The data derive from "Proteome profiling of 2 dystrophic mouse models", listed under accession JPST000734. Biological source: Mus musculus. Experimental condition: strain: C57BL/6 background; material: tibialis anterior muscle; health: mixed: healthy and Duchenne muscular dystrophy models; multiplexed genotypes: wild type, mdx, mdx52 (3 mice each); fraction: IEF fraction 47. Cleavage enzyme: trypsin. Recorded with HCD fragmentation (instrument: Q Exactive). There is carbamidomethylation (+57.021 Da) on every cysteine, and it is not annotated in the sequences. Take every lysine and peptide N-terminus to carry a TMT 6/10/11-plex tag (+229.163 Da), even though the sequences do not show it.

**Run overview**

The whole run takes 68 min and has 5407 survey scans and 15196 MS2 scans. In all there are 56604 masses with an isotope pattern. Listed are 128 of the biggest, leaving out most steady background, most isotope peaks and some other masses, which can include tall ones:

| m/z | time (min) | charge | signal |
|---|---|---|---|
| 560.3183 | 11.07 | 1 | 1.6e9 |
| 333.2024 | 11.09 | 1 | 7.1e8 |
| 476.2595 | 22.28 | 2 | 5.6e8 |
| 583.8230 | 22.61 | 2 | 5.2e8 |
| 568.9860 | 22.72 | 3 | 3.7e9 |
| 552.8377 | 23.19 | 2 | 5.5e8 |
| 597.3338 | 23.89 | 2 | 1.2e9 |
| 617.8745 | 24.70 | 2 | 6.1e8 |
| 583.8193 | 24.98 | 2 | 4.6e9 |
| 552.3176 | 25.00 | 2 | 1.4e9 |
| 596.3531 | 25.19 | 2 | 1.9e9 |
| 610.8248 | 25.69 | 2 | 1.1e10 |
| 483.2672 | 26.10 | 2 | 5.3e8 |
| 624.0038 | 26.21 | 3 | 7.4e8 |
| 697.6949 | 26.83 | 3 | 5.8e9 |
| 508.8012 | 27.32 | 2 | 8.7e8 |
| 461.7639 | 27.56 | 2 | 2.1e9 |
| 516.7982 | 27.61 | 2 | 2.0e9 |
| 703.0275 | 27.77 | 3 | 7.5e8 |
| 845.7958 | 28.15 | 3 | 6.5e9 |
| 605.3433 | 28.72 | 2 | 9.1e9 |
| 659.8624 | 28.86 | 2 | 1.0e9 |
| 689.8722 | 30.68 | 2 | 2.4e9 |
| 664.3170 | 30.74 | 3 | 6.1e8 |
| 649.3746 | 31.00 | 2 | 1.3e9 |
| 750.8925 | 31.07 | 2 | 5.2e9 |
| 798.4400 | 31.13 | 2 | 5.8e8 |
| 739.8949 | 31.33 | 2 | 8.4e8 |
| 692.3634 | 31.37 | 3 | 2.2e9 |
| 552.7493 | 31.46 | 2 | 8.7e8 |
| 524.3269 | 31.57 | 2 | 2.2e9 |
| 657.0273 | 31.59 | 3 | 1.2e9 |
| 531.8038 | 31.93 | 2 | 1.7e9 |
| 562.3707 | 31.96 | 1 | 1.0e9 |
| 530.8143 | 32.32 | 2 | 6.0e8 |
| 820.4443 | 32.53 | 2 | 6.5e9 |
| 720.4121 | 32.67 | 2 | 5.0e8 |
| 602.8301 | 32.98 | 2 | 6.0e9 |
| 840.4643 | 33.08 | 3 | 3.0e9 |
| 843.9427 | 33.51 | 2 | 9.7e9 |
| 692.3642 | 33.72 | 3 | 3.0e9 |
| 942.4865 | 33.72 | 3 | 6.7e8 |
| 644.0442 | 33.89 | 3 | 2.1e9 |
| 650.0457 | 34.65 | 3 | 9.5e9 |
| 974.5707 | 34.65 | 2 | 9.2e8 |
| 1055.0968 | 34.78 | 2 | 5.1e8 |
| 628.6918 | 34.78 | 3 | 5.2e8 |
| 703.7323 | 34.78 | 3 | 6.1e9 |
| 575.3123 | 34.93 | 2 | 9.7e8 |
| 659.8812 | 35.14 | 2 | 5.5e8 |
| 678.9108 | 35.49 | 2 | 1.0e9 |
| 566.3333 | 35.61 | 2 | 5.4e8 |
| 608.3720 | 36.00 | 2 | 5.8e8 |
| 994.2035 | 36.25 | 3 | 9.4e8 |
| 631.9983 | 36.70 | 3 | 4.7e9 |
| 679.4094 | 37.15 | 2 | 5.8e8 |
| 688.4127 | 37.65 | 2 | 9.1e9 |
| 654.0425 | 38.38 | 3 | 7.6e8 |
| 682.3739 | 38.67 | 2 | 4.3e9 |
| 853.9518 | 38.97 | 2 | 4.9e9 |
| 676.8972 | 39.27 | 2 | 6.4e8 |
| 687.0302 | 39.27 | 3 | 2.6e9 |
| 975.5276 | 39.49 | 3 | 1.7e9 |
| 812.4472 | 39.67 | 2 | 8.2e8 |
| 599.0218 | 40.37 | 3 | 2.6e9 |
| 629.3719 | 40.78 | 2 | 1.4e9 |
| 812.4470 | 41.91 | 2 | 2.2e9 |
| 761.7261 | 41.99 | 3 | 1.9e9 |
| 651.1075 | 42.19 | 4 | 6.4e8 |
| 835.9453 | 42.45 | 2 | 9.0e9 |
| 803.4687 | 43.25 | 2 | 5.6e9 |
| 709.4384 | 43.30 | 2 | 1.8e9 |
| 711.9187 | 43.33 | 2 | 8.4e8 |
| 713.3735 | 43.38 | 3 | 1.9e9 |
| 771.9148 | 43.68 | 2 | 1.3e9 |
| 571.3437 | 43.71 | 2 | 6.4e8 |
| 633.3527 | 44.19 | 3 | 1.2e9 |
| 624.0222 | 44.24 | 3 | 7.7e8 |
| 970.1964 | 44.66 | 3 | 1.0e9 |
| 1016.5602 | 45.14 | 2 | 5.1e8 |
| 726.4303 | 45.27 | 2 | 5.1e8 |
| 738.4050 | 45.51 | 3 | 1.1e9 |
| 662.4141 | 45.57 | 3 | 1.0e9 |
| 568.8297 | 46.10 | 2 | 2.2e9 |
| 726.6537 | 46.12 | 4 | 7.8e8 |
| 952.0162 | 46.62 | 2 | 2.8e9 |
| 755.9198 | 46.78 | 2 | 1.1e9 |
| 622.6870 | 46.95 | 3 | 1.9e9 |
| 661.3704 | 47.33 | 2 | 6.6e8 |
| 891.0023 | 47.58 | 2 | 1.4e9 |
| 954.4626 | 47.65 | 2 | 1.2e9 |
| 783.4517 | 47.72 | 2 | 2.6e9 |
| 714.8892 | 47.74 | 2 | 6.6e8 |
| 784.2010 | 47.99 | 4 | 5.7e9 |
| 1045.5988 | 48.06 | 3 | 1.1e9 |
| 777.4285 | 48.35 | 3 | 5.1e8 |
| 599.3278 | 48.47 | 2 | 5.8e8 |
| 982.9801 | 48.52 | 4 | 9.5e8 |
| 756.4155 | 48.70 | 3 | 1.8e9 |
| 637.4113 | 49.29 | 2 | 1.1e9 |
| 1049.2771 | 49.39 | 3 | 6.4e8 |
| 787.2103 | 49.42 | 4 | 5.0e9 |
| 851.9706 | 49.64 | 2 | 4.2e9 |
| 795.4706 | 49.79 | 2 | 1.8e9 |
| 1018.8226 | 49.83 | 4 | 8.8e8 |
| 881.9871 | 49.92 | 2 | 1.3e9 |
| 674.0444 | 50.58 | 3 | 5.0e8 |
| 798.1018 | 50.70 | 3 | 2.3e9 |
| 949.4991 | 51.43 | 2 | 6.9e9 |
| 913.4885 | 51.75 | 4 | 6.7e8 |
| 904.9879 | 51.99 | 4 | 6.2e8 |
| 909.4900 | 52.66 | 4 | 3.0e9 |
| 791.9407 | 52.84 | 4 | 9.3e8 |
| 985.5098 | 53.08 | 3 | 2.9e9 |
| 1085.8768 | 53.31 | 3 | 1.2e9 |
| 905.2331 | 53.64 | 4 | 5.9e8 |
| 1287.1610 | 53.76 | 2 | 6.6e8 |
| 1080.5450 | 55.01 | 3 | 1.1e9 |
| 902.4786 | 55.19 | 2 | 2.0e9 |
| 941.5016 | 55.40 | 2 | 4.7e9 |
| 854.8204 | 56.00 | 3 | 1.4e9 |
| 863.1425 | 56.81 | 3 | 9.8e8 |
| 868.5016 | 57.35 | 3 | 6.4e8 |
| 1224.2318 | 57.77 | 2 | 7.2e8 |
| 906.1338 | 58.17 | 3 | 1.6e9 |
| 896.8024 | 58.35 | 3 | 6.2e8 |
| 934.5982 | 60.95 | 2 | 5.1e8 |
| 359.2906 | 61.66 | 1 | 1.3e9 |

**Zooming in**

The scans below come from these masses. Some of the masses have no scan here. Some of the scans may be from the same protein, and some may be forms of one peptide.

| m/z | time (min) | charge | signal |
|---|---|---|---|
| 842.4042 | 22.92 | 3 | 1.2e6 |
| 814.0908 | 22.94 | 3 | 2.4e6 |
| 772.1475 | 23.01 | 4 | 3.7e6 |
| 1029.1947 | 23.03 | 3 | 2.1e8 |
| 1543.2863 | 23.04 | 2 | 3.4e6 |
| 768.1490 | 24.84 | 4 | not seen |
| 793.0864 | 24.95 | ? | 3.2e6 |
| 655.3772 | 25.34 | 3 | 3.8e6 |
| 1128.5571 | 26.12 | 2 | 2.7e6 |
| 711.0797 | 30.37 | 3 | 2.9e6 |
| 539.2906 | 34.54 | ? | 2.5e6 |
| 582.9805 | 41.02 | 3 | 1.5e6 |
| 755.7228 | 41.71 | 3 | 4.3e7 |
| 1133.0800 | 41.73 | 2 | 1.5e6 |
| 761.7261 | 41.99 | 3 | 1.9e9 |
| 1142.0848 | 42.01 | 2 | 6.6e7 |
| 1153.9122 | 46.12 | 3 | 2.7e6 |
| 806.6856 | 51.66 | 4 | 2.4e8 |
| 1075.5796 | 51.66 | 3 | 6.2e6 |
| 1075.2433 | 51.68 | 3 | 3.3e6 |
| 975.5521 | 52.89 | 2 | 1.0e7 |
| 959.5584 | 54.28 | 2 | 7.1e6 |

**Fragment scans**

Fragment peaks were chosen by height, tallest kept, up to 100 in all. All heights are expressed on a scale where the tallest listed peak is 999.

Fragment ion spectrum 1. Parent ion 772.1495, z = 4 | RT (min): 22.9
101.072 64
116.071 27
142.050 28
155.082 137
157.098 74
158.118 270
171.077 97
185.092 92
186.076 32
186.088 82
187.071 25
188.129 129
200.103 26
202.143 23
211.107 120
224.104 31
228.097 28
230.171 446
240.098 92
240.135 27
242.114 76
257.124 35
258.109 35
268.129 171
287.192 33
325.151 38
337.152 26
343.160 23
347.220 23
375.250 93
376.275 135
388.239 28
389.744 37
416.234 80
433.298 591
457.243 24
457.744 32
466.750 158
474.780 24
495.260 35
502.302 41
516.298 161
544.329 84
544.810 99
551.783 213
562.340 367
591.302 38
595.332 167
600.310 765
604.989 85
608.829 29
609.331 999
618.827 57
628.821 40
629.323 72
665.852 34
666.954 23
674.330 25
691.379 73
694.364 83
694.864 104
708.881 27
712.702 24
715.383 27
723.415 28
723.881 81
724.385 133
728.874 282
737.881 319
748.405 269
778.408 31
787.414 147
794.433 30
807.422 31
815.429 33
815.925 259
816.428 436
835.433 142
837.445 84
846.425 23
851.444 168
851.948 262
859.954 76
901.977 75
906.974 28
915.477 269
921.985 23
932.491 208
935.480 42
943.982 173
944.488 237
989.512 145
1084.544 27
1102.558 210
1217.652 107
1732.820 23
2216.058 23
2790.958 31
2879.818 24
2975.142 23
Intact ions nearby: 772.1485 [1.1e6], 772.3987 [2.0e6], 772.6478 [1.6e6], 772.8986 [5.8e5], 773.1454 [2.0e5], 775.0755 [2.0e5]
Fragment ions: y1 +K at 376.28, y2 +G at 433.30, y3 +E at 562.34, y4 +E at 691.38, y5 +G at 748.41, y6 +S at 835.43, y7 +P at 932.49, y7^2+ at 466.75, y8 +G at 989.51, y8^2+ at 495.26, y9 +P[Oxidation] at 1102.56, y9^2+ at 551.78, y10^2+ +P at 600.31, y11^2+ +G at 628.82, b1 +G at 287.19, b2 +E at 416.23, b5 +SGN at 674.33, b6^2+ +K at 516.30, b7^2+ +G at 544.81, b8 +E at 1217.65, b8^2+ at 609.33, b9^2+ +P[Oxidation] at 665.85, b10^2+ +G at 694.36, b11^2+ +S at 737.88, b12^2+ +V at 787.41, b13^2+ +G at 815.93, b14^2+ +A at 851.44, b15^2+ +Q at 915.48, b16^2+ +G at 943.98, y3-H2O at 544.33, y7-H2O^2+ at 457.74, y9-H2O at 1084.54, y10-H2O^2+ at 591.30, b11-H2O^2+ at 728.87, b12-H2O^2+ at 778.41, b16-NH3^2+ at 935.48, a2 at 388.24, int(GP) at 155.08, int(VG) at 157.10, int(P[Oxidation]G) at 171.08, int(PS) at 185.09, int(QG) at 186.09, int(GE) at 187.07, int(AQ) at 200.10, int(PP[Oxidation]) at 211.11, int(GPS-H2O) at 224.10, int(P[Oxidation]GS-H2O) at 240.10, int(GPS) at 242.11, int(GAQ) at 257.12, int(P[Oxidation]GS) at 258.11, int(GPP[Oxidation]) at 268.13, int(GPP[Oxidation]G) at 325.15, imm Q at 101.07, cleaved tag at 230.17, b10^2+ iso1 at 694.86, b13^2+ iso1 at 816.43, b14^2+ iso1 at 851.95, b16^2+ iso1 at 944.49
Proposed peptide: GESGNKGEP[Oxidation]GSVGAQGPP[Oxidation]GPSGEEGK - very likely
Source protein: Collagen alpha-2(I) chain (Col1a2, Q01149)

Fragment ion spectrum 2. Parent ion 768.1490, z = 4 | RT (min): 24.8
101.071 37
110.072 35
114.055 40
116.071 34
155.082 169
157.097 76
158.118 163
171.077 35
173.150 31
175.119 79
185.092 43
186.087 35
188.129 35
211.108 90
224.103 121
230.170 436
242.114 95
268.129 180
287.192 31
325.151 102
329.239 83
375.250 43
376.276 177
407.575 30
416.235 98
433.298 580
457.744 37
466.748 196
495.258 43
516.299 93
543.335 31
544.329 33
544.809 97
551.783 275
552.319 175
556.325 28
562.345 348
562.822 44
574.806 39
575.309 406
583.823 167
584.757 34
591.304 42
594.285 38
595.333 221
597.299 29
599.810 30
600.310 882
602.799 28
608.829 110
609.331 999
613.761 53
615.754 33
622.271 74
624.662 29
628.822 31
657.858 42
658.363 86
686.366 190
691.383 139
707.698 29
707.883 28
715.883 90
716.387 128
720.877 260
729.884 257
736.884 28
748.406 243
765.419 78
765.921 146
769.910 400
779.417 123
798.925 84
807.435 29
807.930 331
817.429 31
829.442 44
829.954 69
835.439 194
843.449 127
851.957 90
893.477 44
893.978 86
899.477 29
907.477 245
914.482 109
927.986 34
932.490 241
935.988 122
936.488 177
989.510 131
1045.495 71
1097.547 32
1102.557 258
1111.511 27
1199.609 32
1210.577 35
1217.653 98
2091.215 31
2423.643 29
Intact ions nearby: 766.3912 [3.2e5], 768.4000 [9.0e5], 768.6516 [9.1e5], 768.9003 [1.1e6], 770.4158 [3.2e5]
Relative to scan 1, the neutral mass is about 16.00 Da lighter. Recurring here: that scan's y7, y7^2+, y8, y8^2+, y9, y9^2+, y10^2+ and y11^2+. Moved by the same mass, divided by the ion's charge: that scan's b9^2+ to 657.86, b10^2+ to 686.37, b11^2+ to 729.88, b12^2+ to 779.42, b13^2+ to 807.93.
Fragment ions: y1 +K at 376.28, y2 +G at 433.30, y3 +E at 562.35, y4 +E at 691.38, y5 +G at 748.41, y6 +S at 835.44, y7 +P at 932.49, y7^2+ at 466.75, y8 +G at 989.51, y8^2+ at 495.26, y9 +P[Oxidation] at 1102.56, y9^2+ at 551.78, y10 +P at 1199.61, y10^2+ at 600.31, y11^2+ +G at 628.82, b1 +G at 287.19, b2 +E at 416.24, b6^2+ at 516.30, b7^2+ +G at 544.81, b8 +E at 1217.65, b8^2+ at 609.33, b9^2+ +P at 657.86, b10^2+ +G at 686.37, b11^2+ +S at 729.88, b12^2+ +V at 779.42, b13^2+ +G at 807.93, b14^2+ +A at 843.45, b15^2+ +Q at 907.48, b16^2+ +G at 935.99, y3-H2O at 544.33, y6-H2O at 817.43, y7-H2O at 914.48, y7-H2O^2+ at 457.74, y10-H2O^2+ at 591.30, b11-H2O^2+ at 720.88, b13-H2O^2+ at 798.93, int(PG) at 155.08, int(VG) at 157.10, int(P[Oxidation]G) at 171.08, int(PS) at 185.09, int(QG) at 186.09, int(PP[Oxidation]) at 211.11, int(PGS-H2O) at 224.10, int(PGS) at 242.11, int(GPP[Oxidation]) at 268.13, int(GPP[Oxidation]G) at 325.15, imm Q at 101.07, cleaved tag at 230.17, b16^2+ iso1 at 936.49
Proposed peptide: GESGNKGEPGSVGAQGPP[Oxidation]GPSGEEGK - very likely
Source protein: Collagen alpha-2(I) chain (Col1a2, Q01149)

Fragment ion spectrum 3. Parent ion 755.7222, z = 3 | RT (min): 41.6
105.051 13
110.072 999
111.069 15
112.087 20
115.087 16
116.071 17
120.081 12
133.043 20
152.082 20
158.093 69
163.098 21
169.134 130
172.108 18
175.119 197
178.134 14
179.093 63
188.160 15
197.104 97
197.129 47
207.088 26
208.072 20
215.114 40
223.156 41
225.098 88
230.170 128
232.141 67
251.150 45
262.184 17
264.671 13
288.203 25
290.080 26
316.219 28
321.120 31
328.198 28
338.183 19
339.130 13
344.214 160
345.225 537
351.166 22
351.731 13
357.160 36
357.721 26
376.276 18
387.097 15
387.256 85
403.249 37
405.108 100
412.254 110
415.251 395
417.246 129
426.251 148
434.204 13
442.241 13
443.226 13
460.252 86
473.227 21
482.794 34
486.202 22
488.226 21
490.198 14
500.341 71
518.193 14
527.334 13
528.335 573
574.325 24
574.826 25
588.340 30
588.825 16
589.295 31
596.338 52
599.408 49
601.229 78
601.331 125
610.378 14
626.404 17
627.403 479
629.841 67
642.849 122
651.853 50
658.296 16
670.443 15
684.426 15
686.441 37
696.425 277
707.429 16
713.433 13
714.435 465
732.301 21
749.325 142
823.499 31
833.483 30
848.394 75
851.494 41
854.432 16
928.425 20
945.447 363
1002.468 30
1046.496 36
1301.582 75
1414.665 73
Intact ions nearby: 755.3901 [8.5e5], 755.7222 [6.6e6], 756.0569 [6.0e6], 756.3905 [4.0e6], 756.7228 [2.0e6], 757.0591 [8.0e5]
Fragment ions: y1 +R at 175.12, y2 +G at 232.14, y3 +I at 345.23, y4 +D at 460.25, y5 +E at 589.30, y6 +C at 749.33, y7 +V at 848.39, y8 +P at 945.45, y8^2+ at 473.23, y9 +T at 1046.50, y12 +D[Dehydrated]GT at 1301.58, y13 +L at 1414.67, b1 +N at 344.21, b2 +A at 415.25, b3 +L at 528.34, b4 +V at 627.40, b5 +S at 714.44, b6 +H at 851.49, b6^2+ at 426.25, b7^2+ +L at 482.79, y1-NH3 at 158.09, y2-NH3 at 215.11, y3-NH3 at 328.20, y4-H2O at 442.24, y4-NH3 at 443.23, y6-NH3 at 732.30, y8-NH3 at 928.43, b4-NH3 at 610.38, b5-H2O at 696.43, b6-H2O at 833.48, b6-H2O^2+ at 417.25, b10-H2O^2+ at 601.33, b11-H2O^2+ at 651.85, a1 at 316.22, a2 at 387.26, a3 at 500.34, a4 at 599.41, a5 at 686.44, a6 at 823.50, int(PV-CO) at 169.13, int(SH-CO) at 197.10, int(PV) at 197.13, int(SH-H2O) at 207.09, int(HL-CO) at 223.16, int(SH) at 225.10, int(HL) at 251.15, int(CE) at 290.08, int(SHL) at 338.18, int(PVC) at 357.16, int(CED-H2O) at 387.10, int(CED) at 405.11, int(PVCE) at 486.20, int(CEDI) at 518.19, int(PVCED) at 601.23, imm H at 110.07, imm R-NH3 at 112.09, imm C(cam) at 133.04, cleaved tag at 230.17
Proposed peptide: NALVSHLD[Dehydrated]GTTPVCEDIGR - likely / NALVSHLDGT[Dehydrated]TPVCEDIGR - long shot
The doubt is over which residue is modified.
Source protein: Cytochrome b-c1 complex subunit 1, mitochondrial (Uqcrc1, Q9CZ13)

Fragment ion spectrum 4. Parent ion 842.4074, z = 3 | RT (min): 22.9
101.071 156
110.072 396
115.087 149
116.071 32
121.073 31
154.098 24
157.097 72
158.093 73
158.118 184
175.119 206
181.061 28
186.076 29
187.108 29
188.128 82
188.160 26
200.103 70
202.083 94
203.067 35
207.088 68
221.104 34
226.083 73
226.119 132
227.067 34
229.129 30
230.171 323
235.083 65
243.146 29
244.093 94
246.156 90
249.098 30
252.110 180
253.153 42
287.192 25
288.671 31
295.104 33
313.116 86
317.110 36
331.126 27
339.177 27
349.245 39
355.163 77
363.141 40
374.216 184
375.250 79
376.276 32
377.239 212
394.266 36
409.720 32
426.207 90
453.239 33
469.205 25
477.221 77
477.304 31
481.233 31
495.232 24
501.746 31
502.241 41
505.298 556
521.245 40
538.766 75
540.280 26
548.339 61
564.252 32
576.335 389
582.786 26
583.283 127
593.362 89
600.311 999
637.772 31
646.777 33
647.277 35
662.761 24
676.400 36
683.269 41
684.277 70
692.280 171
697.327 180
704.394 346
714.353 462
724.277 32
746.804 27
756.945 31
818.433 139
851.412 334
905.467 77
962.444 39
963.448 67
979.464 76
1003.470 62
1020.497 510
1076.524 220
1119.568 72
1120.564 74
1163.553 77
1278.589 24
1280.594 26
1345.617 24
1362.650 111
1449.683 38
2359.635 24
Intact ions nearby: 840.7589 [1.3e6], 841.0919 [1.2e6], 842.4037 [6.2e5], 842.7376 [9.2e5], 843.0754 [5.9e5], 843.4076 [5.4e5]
Fragment ions: y1 +R at 175.12, y2 +A at 246.16, y3 +Q at 374.22, y5 +PE at 600.31, y6 +N at 714.35, y7 +H at 851.41, y7^2+ at 426.21, y8 +Q at 979.46, y9 +P at 1076.52, y9^2+ at 538.77, y10 +S at 1163.55, y11 +D at 1278.59, b1 +F at 377.24, b2 +Q at 505.30, b3 +A at 576.34, b4 +Q at 704.39, b5 +N at 818.43, b6 +S at 905.47, b7 +D at 1020.50, b8 +V at 1119.57, b10 +QD at 1362.65, b11 +S at 1449.68, b15^2+ at 963.45, y1-NH3 at 158.09, y2-NH3 at 229.13, y5-NH3 at 583.28, y6-NH3 at 697.33, y8-NH3 at 962.44, y8-H2O^2+ at 481.23, b7-NH3 at 1003.47, b10-NH3 at 1345.62, a1 at 349.25, a2 at 477.30, a3 at 548.34, a4 at 676.40, int(QA) at 200.10, int(NS) at 202.08, int(SD) at 203.07, int(PQ) at 226.12, int(QD) at 244.09, int(HN) at 252.11, int(QDS-H2O) at 313.12, int(NSD) at 317.11, int(QDS) at 331.13, int(PEQ) at 355.16, int(NPEQ) at 469.21, int(PQHN) at 477.22, imm Q at 101.07, imm H at 110.07, cleaved tag at 230.17, b8 iso1 at 1120.56
Proposed peptide: FQAQNSDVQDSPQHNPEQAR - near certain
Source protein: Myotilin (Myot, Q9JIF9)

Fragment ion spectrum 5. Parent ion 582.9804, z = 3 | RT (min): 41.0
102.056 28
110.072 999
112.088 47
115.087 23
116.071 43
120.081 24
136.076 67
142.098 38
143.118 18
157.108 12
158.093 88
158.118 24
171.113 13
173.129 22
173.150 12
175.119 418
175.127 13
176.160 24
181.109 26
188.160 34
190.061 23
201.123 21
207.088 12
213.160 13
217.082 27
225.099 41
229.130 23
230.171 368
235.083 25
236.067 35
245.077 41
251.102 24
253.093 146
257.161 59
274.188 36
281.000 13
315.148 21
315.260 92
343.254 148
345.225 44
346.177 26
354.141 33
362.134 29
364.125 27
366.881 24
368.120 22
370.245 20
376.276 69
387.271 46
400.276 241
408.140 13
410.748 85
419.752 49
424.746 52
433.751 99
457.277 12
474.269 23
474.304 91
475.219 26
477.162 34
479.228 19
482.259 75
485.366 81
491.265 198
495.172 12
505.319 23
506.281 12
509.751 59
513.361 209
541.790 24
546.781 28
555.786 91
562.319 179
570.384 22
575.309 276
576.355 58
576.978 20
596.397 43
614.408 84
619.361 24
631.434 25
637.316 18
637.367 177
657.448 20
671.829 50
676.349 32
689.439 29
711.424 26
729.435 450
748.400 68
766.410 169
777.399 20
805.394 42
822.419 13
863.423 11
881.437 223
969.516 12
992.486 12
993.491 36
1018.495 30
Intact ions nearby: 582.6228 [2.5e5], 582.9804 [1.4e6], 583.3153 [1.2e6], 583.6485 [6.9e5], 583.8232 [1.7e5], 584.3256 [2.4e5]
Fragment ions: y1 +R at 175.12, y2 +V at 274.19, y3 +L at 387.27, y4 +S at 474.30, y5 +Y at 637.37, y6 +E at 766.41, y7 +D at 881.44, y8 +H at 1018.50, y8^2+ at 509.75, b1 +I at 343.25, b2 +G at 400.28, b3 +I at 513.36, b4 +T at 614.41, b5 +N[Deamidated] at 729.44, b6^2+ +H at 433.75, b7^2+ +D at 491.27, b8^2+ +E at 555.79, b9^2+ +Y at 637.32, y1-H2O at 157.11, y1-NH3 at 158.09, y2-NH3 at 257.16, y3-NH3 at 370.25, y4-NH3 at 457.28, y5-H2O at 619.36, y6-H2O at 748.40, y7-H2O at 863.42, b4-H2O at 596.40, b5-H2O at 711.42, b6-H2O^2+ at 424.75, b7-H2O^2+ at 482.26, b8-H2O^2+ at 546.78, b10-H2O^2+ at 671.83, a1 at 315.26, a3 at 485.37, parent-H2O^3+ at 576.98, int(GI-CO) at 143.12, int(GI) at 171.11, int(SL-CO) at 173.13, int(SL) at 201.12, int(LV) at 213.16, int(TN[Deamidated]) at 217.08, int(N[Deamidated]H-CO) at 225.10, int(DE) at 245.08, int(YS) at 251.10, int(N[Deamidated]H) at 253.09, int(TN[Deamidated]H) at 354.14, int(N[Deamidated]HD) at 368.12, int(DEY) at 408.14, int(DEYS) at 495.17, imm E at 102.06, imm H at 110.07, imm R-NH3 at 112.09, imm Y at 136.08, cleaved tag at 230.17
Proposed peptide: IGITN[Deamidated]HDEYSLVR - near certain
Source protein: Talin-1 (Tln1, P26039)

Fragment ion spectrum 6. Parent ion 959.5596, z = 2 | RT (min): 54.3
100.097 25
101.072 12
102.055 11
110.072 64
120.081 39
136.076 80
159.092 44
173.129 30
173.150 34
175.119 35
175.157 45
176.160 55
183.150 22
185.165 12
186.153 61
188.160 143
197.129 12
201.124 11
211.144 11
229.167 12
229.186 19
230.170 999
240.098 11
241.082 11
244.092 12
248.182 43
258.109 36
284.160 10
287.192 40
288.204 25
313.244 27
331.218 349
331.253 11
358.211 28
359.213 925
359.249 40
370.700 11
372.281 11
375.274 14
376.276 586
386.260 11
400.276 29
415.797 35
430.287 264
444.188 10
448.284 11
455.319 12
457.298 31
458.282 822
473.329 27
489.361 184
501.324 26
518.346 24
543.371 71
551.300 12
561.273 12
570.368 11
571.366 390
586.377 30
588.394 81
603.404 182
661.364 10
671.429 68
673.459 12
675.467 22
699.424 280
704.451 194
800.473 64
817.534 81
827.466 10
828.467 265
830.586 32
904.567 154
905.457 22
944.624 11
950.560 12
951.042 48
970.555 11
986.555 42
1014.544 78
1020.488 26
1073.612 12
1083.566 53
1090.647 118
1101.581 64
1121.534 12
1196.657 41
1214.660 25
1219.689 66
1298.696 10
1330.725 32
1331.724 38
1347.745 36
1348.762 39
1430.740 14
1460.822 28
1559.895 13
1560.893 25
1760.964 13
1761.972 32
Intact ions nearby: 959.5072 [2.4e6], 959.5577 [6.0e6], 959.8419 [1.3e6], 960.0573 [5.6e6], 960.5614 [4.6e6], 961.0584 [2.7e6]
Fragment ions: y1 +K at 376.28, y2 +I at 489.36, y3 +N at 603.40, y4 +T at 704.45, y5 +L at 817.53, y6 +S at 904.57, y7 +W at 1090.65, y8 +E at 1219.69, y9 +Q at 1347.75, y10 +I at 1460.82, y11 +V at 1559.90, b1 +E at 359.21, b2 +V at 458.28, b3 +I at 571.37, b4 +Q at 699.42, b5 +E at 828.47, b6 +W at 1014.54, b7 +S at 1101.58, b8 +L at 1214.66, y1-NH3 at 359.25, y3-NH3 at 586.38, y7-NH3 at 1073.61, y9-NH3 at 1330.73, b7-H2O at 1083.57, b8-H2O at 1196.66, a1 at 331.22, a2 at 430.29, a3 at 543.37, a4 at 671.43, a5 at 800.47, a6 at 986.56, parent-H2O^2+ at 950.56, parent-NH3^2+ at 951.04, int(SL-CO) at 173.13, int(SL) at 201.12, int(QE-H2O) at 240.10, int(QE) at 258.11, int(QEW) at 444.19, imm Q at 101.07, imm E at 102.06, imm W at 159.09, cleaved tag at 230.17, y9-NH3 iso1 at 1331.72
Proposed peptide: EVIQEWSLTNIK - near certain
Source protein: Talin-1 (Tln1, P26039)

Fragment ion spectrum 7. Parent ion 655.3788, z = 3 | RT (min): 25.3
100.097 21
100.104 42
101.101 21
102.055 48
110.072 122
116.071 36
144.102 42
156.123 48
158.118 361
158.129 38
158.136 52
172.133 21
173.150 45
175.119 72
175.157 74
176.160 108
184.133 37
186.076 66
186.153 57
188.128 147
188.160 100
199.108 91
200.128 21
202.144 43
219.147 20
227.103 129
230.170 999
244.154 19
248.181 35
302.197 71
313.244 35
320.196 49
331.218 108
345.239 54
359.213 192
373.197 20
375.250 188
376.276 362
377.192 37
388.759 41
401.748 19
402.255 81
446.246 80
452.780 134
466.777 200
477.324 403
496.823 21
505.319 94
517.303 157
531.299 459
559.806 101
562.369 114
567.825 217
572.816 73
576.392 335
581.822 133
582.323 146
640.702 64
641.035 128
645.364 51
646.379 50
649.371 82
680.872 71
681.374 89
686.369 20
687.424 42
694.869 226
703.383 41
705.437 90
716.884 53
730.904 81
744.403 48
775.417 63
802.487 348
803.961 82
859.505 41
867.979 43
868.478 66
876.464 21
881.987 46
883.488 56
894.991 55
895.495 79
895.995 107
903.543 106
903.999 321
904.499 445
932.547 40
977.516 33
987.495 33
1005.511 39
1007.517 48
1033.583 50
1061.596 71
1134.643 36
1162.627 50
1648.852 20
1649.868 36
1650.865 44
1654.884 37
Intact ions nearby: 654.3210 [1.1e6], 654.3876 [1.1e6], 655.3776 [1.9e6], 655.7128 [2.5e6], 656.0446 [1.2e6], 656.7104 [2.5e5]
Fragment ions: y1 +K at 376.28, y2 +T at 477.32, y3 +V at 576.39, y4 +E at 705.44, y5 +P at 802.49, y5^2+ at 401.75, y6 +T at 903.54, b1 +E at 359.21, b2 +S at 446.25, b3^2+ +K at 402.26, b4 +E at 932.55, b4^2+ at 466.78, b5 +E at 1061.60, b5^2+ at 531.30, b6 +T at 1162.63, b6^2+ at 581.82, b8^2+ +PE at 694.87, b9^2+ +V at 744.40, y4-H2O at 687.42, b6-H2O^2+ at 572.82, a1 at 331.22, a6 at 1134.64, parent-H2O^3+ at 649.37, int(SKEE) at 703.38, imm E at 102.06, cleaved tag at 230.17, b6^2+ iso1 at 582.32
Proposed peptide: ESKEETPEVTK - near certain
Source protein: Microtubule-associated protein 1B (Map1b, P14873)

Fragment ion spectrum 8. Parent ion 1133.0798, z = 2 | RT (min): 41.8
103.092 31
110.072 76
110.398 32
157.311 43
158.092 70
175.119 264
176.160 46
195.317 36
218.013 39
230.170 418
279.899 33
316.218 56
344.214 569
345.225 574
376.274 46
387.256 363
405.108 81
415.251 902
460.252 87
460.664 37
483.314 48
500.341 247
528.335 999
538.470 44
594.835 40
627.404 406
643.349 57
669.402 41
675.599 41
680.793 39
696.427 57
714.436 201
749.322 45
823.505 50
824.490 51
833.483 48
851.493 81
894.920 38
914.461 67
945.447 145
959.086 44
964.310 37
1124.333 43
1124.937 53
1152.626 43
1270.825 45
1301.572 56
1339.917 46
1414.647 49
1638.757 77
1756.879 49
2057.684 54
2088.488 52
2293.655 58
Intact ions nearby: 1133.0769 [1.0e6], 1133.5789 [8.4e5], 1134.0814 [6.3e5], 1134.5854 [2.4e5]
Fragment ions: y1 +R at 175.12, y3 +IG at 345.23, y4 +D at 460.25, y6 +CE at 749.32, y8 +PV at 945.45, y12 at 1301.57, y15 +SHL at 1638.76, b1 +N at 344.21, b2 +A at 415.25, b3 +L at 528.34, b4 +V at 627.40, b5 +S at 714.44, b6 +H at 851.49, y1-NH3 at 158.09, b5-H2O at 696.43, b6-H2O at 833.48, a1 at 316.22, a2 at 387.26, a3 at 500.34, a6 at 823.51, int(CED) at 405.11, imm H at 110.07, cleaved tag at 230.17
Proposed peptide: NALVSHLD[Dehydrated]GTTPVCEDIGR - likely / NALVSHLDGT[Dehydrated]TPVCEDIGR - long shot / NALVSHLDGTT[Dehydrated]PVCEDIGR - long shot
The doubt is over which residue is modified.
Source protein: Cytochrome b-c1 complex subunit 1, mitochondrial (Uqcrc1, Q9CZ13)

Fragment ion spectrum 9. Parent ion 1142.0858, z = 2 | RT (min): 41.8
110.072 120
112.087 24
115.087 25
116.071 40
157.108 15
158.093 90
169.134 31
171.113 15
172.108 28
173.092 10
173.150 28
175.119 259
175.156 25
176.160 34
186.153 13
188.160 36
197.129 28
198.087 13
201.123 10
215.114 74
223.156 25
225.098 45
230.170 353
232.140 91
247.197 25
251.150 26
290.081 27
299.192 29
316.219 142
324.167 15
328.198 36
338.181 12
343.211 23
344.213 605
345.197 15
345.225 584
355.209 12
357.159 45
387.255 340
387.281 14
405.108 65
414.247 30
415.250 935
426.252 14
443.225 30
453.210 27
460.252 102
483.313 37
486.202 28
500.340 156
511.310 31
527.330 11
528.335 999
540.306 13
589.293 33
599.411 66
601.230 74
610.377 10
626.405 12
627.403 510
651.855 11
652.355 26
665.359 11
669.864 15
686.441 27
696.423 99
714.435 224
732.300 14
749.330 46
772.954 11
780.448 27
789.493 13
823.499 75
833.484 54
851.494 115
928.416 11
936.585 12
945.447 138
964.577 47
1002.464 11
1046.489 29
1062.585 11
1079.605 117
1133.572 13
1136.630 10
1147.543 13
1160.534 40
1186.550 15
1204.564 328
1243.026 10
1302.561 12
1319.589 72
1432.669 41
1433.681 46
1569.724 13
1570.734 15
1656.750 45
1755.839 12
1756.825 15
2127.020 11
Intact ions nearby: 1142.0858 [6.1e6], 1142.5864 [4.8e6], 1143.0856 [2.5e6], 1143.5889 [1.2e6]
Fragment ions: y1 +R at 175.12, y2 +G at 232.14, y3 +I at 345.23, y4 +D at 460.25, y5 +E at 589.29, y6 +C at 749.33, y8 +PV at 945.45, y9 +T at 1046.49, y10 +T at 1147.54, y11 +G at 1204.56, y12 +D at 1319.59, y13 +L at 1432.67, y14 +H at 1569.72, y16 +VS at 1755.84, b1 +N at 344.21, b2 +A at 415.25, b3 +L at 528.34, b4 +V at 627.40, b5 +S at 714.44, b6 +H at 851.49, b7 +L at 964.58, b8 +D at 1079.61, b9 +G at 1136.63, b11^2+ +TT at 669.86, y1-H2O at 157.11, y1-NH3 at 158.09, y2-NH3 at 215.11, y3-NH3 at 328.20, y4-NH3 at 443.23, y6-NH3 at 732.30, y8-NH3 at 928.42, y11-H2O at 1186.55, y12-NH3 at 1302.56, b3-NH3 at 511.31, b4-NH3 at 610.38, b5-H2O at 696.42, b6-H2O at 833.48, b8-NH3 at 1062.59, a1 at 316.22, a2 at 387.26, a3 at 500.34, a4 at 599.41, a5 at 686.44, a6 at 823.50, a7 at 936.59, parent-NH3^2+ at 1133.57, int(PV-CO) at 169.13, int(IG) at 171.11, int(PV) at 197.13, int(HL-CO) at 223.16, int(SH) at 225.10, int(HL) at 251.15, int(CE) at 290.08, int(VSH) at 324.17, int(SHL) at 338.18, int(PVC) at 357.16, int(CED) at 405.11, int(SHLD) at 453.21, int(PVCE) at 486.20, int(PVCED) at 601.23, imm H at 110.07, imm R-NH3 at 112.09, cleaved tag at 230.17, y13 iso1 at 1433.68, y14 iso1 at 1570.73
Proposed peptide: NALVSHLDGTTPVCEDIGR - near certain
Source protein: Cytochrome b-c1 complex subunit 1, mitochondrial (Uqcrc1, Q9CZ13)

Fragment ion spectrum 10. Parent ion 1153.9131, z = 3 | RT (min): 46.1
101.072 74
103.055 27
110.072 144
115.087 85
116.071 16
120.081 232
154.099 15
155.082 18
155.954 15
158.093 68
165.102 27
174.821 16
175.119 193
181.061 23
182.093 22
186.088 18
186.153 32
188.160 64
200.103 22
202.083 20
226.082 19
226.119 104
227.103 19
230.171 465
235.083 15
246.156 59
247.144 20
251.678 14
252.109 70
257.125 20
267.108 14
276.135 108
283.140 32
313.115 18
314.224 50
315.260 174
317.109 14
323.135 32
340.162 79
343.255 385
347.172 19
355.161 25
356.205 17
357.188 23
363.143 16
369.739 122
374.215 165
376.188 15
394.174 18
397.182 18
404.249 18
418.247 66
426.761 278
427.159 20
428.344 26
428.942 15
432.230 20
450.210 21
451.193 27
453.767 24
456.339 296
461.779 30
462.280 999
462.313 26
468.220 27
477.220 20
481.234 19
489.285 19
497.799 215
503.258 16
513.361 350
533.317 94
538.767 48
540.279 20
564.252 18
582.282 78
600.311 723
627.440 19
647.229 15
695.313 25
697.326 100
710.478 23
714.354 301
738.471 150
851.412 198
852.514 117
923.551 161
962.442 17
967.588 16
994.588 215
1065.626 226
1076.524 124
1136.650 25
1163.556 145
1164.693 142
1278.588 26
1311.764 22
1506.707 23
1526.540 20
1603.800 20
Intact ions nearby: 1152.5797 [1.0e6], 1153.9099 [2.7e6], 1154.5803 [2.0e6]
Compared with scan 4, this peptide measures about 934.52 Da heavier. Shared peaks include that scan's y3, y5, y6, y7, y9, y9^2+, y10 and y11. Moved by the same mass: scan 4's b1 to 1311.76 (b11 here).
Fragment ions: y1 +R at 175.12, y2 +A at 246.16, y3 +Q at 374.22, y4 +E at 503.26, y5 +P at 600.31, y6 +N at 714.35, y7 +H at 851.41, y9 +PQ at 1076.52, y9^2+ at 538.77, y10 +S at 1163.56, y10^2+ at 582.28, y11 +D at 1278.59, b1 +L at 343.26, b2 +L at 456.34, b3 +G at 513.36, b5 +PQ at 738.47, b6 +N at 852.51, b7 +A at 923.55, b8 +A at 994.59, b9 +A at 1065.63, b10 +V at 1164.69, b11 +F at 1311.76, y1-NH3 at 158.09, y3-H2O at 356.21, y3-NH3 at 357.19, y6-NH3 at 697.33, y8-NH3 at 962.44, y8-H2O^2+ at 481.23, y12-NH3^2+ at 695.31, a1 at 315.26, a2 at 428.34, a5 at 710.48, int(GP) at 155.08, int(NA) at 186.09, int(QA) at 200.10, int(NS) at 202.08, int(PQ) at 226.12, int(PE) at 227.10, int(VF) at 247.14, int(HN) at 252.11, int(NAA) at 257.13, int(FQ) at 276.14, int(GPQ) at 283.14, int(NSD) at 317.11, int(PQN) at 340.16, int(FQA) at 347.17, int(PEQ) at 355.16, int(GPQN) at 397.18, int(SPQH) at 450.21, int(PQHN) at 477.22, imm Q at 101.07, imm H at 110.07, imm F at 120.08, cleaved tag at 230.17
Proposed peptide: LLGPQNAAAVFQAQNSDVQDSPQHNPEQAR - near certain
Source protein: Myotilin (Myot, Q9JIF9)

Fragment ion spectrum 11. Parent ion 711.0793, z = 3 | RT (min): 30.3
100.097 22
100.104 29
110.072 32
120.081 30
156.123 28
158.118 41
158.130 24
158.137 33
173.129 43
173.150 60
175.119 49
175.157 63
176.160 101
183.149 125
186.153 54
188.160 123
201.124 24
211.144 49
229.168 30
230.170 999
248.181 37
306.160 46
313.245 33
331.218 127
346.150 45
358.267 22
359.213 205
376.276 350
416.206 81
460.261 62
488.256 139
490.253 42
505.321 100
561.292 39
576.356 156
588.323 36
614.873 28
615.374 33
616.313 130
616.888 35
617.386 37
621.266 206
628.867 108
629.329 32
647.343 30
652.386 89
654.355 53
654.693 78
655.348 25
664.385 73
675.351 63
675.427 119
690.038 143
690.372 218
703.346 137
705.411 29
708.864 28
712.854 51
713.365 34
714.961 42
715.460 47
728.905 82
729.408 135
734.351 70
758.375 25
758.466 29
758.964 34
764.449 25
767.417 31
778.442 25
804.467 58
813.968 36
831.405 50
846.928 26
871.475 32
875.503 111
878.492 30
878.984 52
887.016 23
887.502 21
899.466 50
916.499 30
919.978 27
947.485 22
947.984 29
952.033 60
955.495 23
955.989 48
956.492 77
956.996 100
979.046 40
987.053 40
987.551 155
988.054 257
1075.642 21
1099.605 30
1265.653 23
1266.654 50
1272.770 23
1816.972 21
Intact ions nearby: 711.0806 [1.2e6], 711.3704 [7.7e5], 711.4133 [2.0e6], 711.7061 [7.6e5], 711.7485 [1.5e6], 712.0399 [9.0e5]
Fragment ions: y1 +K at 376.28, y2 +E at 505.32, y3 +A at 576.36, y4 +V at 675.43, y5 +E at 804.47, y6 +A at 875.50, y7^2+ +K at 616.89, y10^2+ +SPV at 758.47, y12^2+ +EQ at 887.02, b1 +E at 359.21, b2 +E at 488.26, b3 +Q at 616.31, b4 +S at 703.35, b6 +PV at 899.47, b7^2+ +K at 628.87, b8^2+ +A at 664.39, b9^2+ +E at 728.91, b10^2+ +V at 778.44, b11^2+ +A at 813.97, y1-H2O at 358.27, a1 at 331.22, a2 at 460.26, a3 at 588.32, a4 at 675.35, a6 at 871.48, parent-NH3^3+ at 705.41, cleaved tag at 230.17, y7^2+ iso1 at 617.39, b9^2+ iso1 at 729.41, y10^2+ iso1 at 758.96
Proposed peptide: EEQSPVKAEVAEK - near certain
Source protein: Microtubule-associated protein 1B (Map1b, P14873)

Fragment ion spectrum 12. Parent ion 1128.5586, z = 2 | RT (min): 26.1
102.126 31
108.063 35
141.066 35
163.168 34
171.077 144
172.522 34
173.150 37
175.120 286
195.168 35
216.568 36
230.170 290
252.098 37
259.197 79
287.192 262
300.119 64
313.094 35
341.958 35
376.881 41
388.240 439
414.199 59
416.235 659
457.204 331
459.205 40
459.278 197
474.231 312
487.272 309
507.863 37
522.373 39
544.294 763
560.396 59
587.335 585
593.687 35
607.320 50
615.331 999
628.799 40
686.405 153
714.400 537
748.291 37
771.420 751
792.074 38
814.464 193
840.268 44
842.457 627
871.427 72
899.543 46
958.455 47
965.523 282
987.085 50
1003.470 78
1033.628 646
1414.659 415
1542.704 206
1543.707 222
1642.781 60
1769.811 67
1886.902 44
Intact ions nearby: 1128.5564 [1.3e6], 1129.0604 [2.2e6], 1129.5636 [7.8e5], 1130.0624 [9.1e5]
Fragment ions: y1 +R at 175.12, y4 +P[Oxidation]GE at 474.23, y9 at 871.43, y10 +S at 958.46, y16 at 1414.66, y18 +GA at 1542.70, b1 +G at 287.19, b2 +E at 416.24, b3 +A at 487.27, b4 +G at 544.29, b5 +A at 615.33, b6 +V at 714.40, b7 +G at 771.42, b8 +A at 842.46, y4-NH3 at 457.20, a1 at 259.20, a2 at 388.24, a3 at 459.28, a5 at 587.34, a6 at 686.41, a8 at 814.46, int(P[Oxidation]G) at 171.08, int(P[Oxidation]GE) at 300.12, cleaved tag at 230.17, y18 iso1 at 1543.71
Proposed peptide: GEAGAVGAP[Oxidation]GSAGASGP[Oxidation]GGLP[Oxidation]GER - likely
Source protein: Collagen alpha-2(I) chain (Col1a2, Q01149), if the peptide is right

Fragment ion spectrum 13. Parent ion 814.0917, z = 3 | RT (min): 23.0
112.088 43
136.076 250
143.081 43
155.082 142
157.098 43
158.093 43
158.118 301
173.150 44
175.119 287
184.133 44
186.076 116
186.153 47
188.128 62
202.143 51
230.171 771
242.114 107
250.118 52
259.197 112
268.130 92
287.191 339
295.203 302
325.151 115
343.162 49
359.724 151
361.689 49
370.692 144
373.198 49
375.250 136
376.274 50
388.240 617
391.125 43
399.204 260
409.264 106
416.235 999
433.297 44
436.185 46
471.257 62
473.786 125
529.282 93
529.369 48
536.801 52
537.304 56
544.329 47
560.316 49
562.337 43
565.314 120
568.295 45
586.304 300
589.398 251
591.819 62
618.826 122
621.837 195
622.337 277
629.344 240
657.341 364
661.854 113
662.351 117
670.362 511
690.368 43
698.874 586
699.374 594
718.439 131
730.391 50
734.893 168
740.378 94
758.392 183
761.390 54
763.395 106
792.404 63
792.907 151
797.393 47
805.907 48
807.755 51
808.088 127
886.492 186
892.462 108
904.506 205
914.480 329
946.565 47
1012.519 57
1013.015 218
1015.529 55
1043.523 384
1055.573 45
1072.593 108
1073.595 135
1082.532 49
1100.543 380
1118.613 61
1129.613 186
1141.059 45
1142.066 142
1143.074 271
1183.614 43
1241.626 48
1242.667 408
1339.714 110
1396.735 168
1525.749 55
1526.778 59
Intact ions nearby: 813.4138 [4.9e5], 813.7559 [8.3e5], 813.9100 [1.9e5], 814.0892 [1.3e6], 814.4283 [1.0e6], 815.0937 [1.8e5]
Fragment ions: -
Proposed peptide: unknown

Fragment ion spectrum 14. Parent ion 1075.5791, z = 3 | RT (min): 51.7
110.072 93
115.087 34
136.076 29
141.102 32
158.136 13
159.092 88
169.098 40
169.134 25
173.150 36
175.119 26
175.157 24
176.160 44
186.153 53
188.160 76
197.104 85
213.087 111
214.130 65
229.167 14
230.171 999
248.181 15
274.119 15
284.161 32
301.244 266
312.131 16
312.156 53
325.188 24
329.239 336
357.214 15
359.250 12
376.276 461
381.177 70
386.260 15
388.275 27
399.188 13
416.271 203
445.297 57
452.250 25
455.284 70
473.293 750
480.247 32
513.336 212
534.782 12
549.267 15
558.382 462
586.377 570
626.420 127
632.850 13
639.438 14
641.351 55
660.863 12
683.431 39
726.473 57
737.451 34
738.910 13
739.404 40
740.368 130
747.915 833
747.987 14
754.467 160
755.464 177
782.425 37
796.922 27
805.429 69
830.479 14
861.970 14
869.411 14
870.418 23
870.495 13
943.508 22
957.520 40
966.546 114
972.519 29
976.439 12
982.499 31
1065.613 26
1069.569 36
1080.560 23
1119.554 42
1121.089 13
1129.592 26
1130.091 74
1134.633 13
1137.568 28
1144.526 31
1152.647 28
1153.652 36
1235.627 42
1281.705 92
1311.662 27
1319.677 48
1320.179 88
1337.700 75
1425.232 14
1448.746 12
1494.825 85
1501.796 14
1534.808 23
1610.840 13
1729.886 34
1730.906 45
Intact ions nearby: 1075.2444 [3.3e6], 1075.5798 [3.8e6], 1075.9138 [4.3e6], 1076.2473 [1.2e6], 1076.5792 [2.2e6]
Fragment ions: y1 +K at 376.28, y2 +H at 513.34, y3 +L at 626.42, y4 +E at 755.46, y5 +D at 870.50, y6 +S at 957.52, y9 +PVQ at 1281.71, y9^2+ at 641.35, y11 +GR at 1494.83, y11^2+ at 747.92, y12^2+ +N[Deamidated] at 805.43, y13^2+ +L at 861.97, y14^2+ +Y at 943.51, y17^2+ +VSW at 1129.59, y19^2+ +PD at 1235.63, y21^2+ +PA at 1319.68, b1 +V at 329.24, b2 +S at 416.27, b3 +G at 473.29, b4 +L at 586.38, b5 +P at 683.43, b6 +A at 754.47, b8 +PD at 966.55, b9 +V at 1065.61, b10 +S at 1152.65, b12 +WY at 1501.80, y1-NH3 at 359.25, y4-H2O at 737.45, y7-NH3^2+ at 534.78, y11-H2O^2+ at 738.91, y11-NH3^2+ at 739.40, y12-NH3^2+ at 796.92, y17-NH3^2+ at 1121.09, b3-H2O at 455.28, b10-H2O at 1134.63, a1 at 301.24, a2 at 388.28, a3 at 445.30, a4 at 558.38, a6 at 726.47, parent-NH3^3+ at 1069.57, int(PA-CO) at 141.10, int(PA) at 169.10, int(PD) at 213.09, int(GR) at 214.13, int(SW) at 274.12, int(PDV) at 312.16, int(PVQ) at 325.19, int(PAPD) at 381.18, int(PDVS) at 399.19, int(PAPDV) at 480.25, imm H at 110.07, imm Y at 136.08, imm W at 159.09, cleaved tag at 230.17, y17^2+ iso1 at 1130.09, b10 iso1 at 1153.65, y21^2+ iso1 at 1320.18
Proposed peptide: VSGLPAPDVSWYLN[Deamidated]GRPVQSDELHK selected as M+1 - very likely
Source protein: Myotilin (Myot, Q9JIF9)

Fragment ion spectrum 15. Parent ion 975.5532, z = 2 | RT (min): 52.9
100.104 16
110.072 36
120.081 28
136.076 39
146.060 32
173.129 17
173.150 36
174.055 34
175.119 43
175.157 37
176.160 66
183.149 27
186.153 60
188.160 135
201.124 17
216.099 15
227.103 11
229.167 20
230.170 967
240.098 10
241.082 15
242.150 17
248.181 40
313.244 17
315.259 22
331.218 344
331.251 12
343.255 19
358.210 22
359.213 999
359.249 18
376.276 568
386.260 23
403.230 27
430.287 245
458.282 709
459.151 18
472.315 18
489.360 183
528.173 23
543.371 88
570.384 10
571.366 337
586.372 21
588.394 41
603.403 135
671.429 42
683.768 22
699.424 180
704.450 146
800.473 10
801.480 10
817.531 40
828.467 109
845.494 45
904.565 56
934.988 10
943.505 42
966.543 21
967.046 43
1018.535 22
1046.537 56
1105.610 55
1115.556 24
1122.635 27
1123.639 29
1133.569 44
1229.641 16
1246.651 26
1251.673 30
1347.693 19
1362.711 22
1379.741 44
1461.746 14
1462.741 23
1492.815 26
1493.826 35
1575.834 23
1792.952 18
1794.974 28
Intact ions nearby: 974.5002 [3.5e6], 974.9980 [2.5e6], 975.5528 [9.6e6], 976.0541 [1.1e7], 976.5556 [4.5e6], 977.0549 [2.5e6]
Relative to scan 6, this peptide measures about 31.99 Da heavier. The peaks in common include that scan's b4, b5, y1, y2, y3, y4, y5 and y6. Moved by the same mass: that scan's b6 to 1046.54, b7 to 1133.57, b8 to 1246.65, y7 to 1122.64, y8 to 1251.67.
Fragment ions: y1 +K at 376.28, y2 +I at 489.36, y3 +N at 603.40, y4 +T at 704.45, y5 +L at 817.53, y6 +S at 904.57, y7 +W[Dioxidation] at 1122.64, y8 +E at 1251.67, y9 +Q at 1379.74, y10 +I at 1492.82, b1 +E at 359.21, b2 +V at 458.28, b3 +I at 571.37, b4 +Q at 699.42, b5 +E at 828.47, b6 +W[Dioxidation] at 1046.54, b7 +S at 1133.57, b8 +L at 1246.65, b9 +T at 1347.69, b10 +N at 1461.75, y1-NH3 at 359.25, y3-NH3 at 586.37, y7-NH3 at 1105.61, y9-NH3 at 1362.71, b7-H2O at 1115.56, a1 at 331.22, a2 at 430.29, a3 at 543.37, a4 at 671.43, a5 at 800.47, a6 at 1018.54, parent-H2O^2+ at 966.54, parent-NH3^2+ at 967.05, int(SL-CO) at 173.13, int(SL) at 201.12, int(TN) at 216.10, int(IQ) at 242.15, cleaved tag at 230.17, a5 iso1 at 801.48, y7 iso1 at 1123.64, b10 iso1 at 1462.74, y10 iso1 at 1493.83
Proposed peptide: EVIQEW[Dioxidation]SLTNIK - very likely
Source protein: Talin-1 (Tln1, P26039)

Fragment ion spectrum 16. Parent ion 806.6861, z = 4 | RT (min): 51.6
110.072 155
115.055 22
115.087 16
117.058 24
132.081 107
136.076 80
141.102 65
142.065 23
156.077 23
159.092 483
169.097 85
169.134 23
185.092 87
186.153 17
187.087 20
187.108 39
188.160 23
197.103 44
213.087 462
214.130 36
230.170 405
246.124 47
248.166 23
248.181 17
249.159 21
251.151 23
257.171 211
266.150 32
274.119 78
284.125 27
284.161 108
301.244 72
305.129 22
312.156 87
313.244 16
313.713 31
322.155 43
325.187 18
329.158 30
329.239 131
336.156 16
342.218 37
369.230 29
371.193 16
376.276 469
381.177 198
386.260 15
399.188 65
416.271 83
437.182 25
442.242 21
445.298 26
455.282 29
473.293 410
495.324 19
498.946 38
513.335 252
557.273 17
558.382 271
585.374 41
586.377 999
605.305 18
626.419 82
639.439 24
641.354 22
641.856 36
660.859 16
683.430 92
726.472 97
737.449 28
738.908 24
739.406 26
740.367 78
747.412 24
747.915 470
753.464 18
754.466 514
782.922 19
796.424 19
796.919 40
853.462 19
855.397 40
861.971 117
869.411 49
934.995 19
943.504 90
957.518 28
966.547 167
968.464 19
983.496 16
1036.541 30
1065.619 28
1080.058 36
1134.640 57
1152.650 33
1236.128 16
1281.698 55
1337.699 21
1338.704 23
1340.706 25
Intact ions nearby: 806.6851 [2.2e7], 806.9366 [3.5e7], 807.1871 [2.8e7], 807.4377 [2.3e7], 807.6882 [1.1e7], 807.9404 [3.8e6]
Fragment ions: y1 +K at 376.28, y2 +H at 513.34, y2^2+ at 257.17, y3 +L at 626.42, y3^2+ at 313.71, y6 +SDE at 957.52, y9 +PVQ at 1281.70, y9^2+ at 641.35, y11^2+ +GR at 747.92, y11^3+ at 498.95, y13^2+ +LN[Deamidated] at 861.97, y14^2+ +Y at 943.50, y15^2+ +W at 1036.54, y16^2+ +S at 1080.06, b1 +V at 329.24, b2 +S at 416.27, b3 +G at 473.29, b4 +L at 586.38, b5 +P at 683.43, b6 +A at 754.47, b8 +PD at 966.55, b9 +V at 1065.62, b10 +S at 1152.65, y2-H2O at 495.32, y4-H2O at 737.45, y4-H2O^2+ at 369.23, y5-NH3 at 853.46, y11-H2O^2+ at 738.91, y11-NH3^2+ at 739.41, y12-H2O^2+ at 796.42, y12-NH3^2+ at 796.92, y14-NH3^2+ at 935.00, b3-H2O at 455.28, b10-H2O at 1134.64, a1 at 301.24, a3 at 445.30, a4 at 558.38, a6 at 726.47, int(PA-CO) at 141.10, int(PA) at 169.10, int(PD-CO) at 185.09, int(VS) at 187.11, int(PD) at 213.09, int(GR) at 214.13, int(SW-CO) at 246.12, int(LH) at 251.15, int(PAP) at 266.15, int(SW) at 274.12, int(APD) at 284.13, int(PDV) at 312.16, int(PVQ) at 325.19, int(N[Deamidated]GR) at 329.16, int(PAPD) at 381.18, int(PDVS) at 399.19, int(SWY) at 437.18, int(LN[Deamidated]GR) at 442.24, imm H at 110.07, imm Y at 136.08, imm W at 159.09, cleaved tag at 230.17
Proposed peptide: VSGLPAPDVSWYLN[Deamidated]GRPVQSDELHK - near certain
Source protein: Myotilin (Myot, Q9JIF9)

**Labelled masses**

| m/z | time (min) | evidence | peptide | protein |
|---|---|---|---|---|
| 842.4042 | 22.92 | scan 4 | FQAQNSDVQDSPQHNPEQAR | Myot |
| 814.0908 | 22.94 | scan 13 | unknown | - |
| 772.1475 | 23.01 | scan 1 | GESGNKGEP[Oxidation]GSVGAQGPP[Oxidation]GPSGEEGK | Col1a2 |
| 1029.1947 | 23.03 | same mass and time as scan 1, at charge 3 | GESGNKGEP[Oxidation]GSVGAQGPP[Oxidation]GPSGEEGK | Col1a2 |
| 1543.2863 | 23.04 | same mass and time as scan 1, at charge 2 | GESGNKGEP[Oxidation]GSVGAQGPP[Oxidation]GPSGEEGK | Col1a2 |
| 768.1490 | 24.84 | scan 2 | GESGNKGEPGSVGAQGPP[Oxidation]GPSGEEGK | Col1a2 |
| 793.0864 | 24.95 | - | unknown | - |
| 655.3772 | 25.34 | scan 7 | ESKEETPEVTK | Map1b |
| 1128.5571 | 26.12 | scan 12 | GEAGAVGAP[Oxidation]GSAGASGP[Oxidation]GGLP[Oxidation]GER (uncertain) | Col1a2, if the peptide is right |
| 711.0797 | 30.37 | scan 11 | EEQSPVKAEVAEK | Map1b |
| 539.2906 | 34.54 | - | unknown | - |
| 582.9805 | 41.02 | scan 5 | IGITN[Deamidated]HDEYSLVR | Tln1 |
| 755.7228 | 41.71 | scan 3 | NALVSHLD[Dehydrated]GTTPVCEDIGR (site uncertain) | Uqcrc1 |
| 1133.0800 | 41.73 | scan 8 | NALVSHLD[Dehydrated]GTTPVCEDIGR (site uncertain) | Uqcrc1 |
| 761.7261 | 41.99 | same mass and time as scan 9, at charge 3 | NALVSHLDGTTPVCEDIGR | Uqcrc1 |
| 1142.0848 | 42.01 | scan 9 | NALVSHLDGTTPVCEDIGR | Uqcrc1 |
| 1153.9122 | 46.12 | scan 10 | LLGPQNAAAVFQAQNSDVQDSPQHNPEQAR | Myot |
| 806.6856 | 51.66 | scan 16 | VSGLPAPDVSWYLN[Deamidated]GRPVQSDELHK | Myot |
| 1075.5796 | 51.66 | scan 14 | VSGLPAPDVSWYLN[Deamidated]GRPVQSDELHK selected as M+1 | Myot |
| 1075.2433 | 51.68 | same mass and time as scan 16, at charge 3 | VSGLPAPDVSWYLN[Deamidated]GRPVQSDELHK | Myot |
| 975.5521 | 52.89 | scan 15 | EVIQEW[Dioxidation]SLTNIK | Tln1 |
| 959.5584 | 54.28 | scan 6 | EVIQEWSLTNIK | Tln1 |

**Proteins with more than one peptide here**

- Scans 4, 10, 14 and 16: 3 peptides of Myotilin (Myot, Q9JIF9). These scans cover residues 188-217 and 271-295 of its 496 residues.
- Scans 5, 6 and 15: 2 peptides of Talin-1 (Tln1, P26039). These scans cover residues 119-131 and 346-357 of its 2541 residues.
- Scans 7 and 11: 2 peptides of Microtubule-associated protein 1B (Map1b, P14873). These scans cover residues 560-570 and 611-623 of its 2464 residues.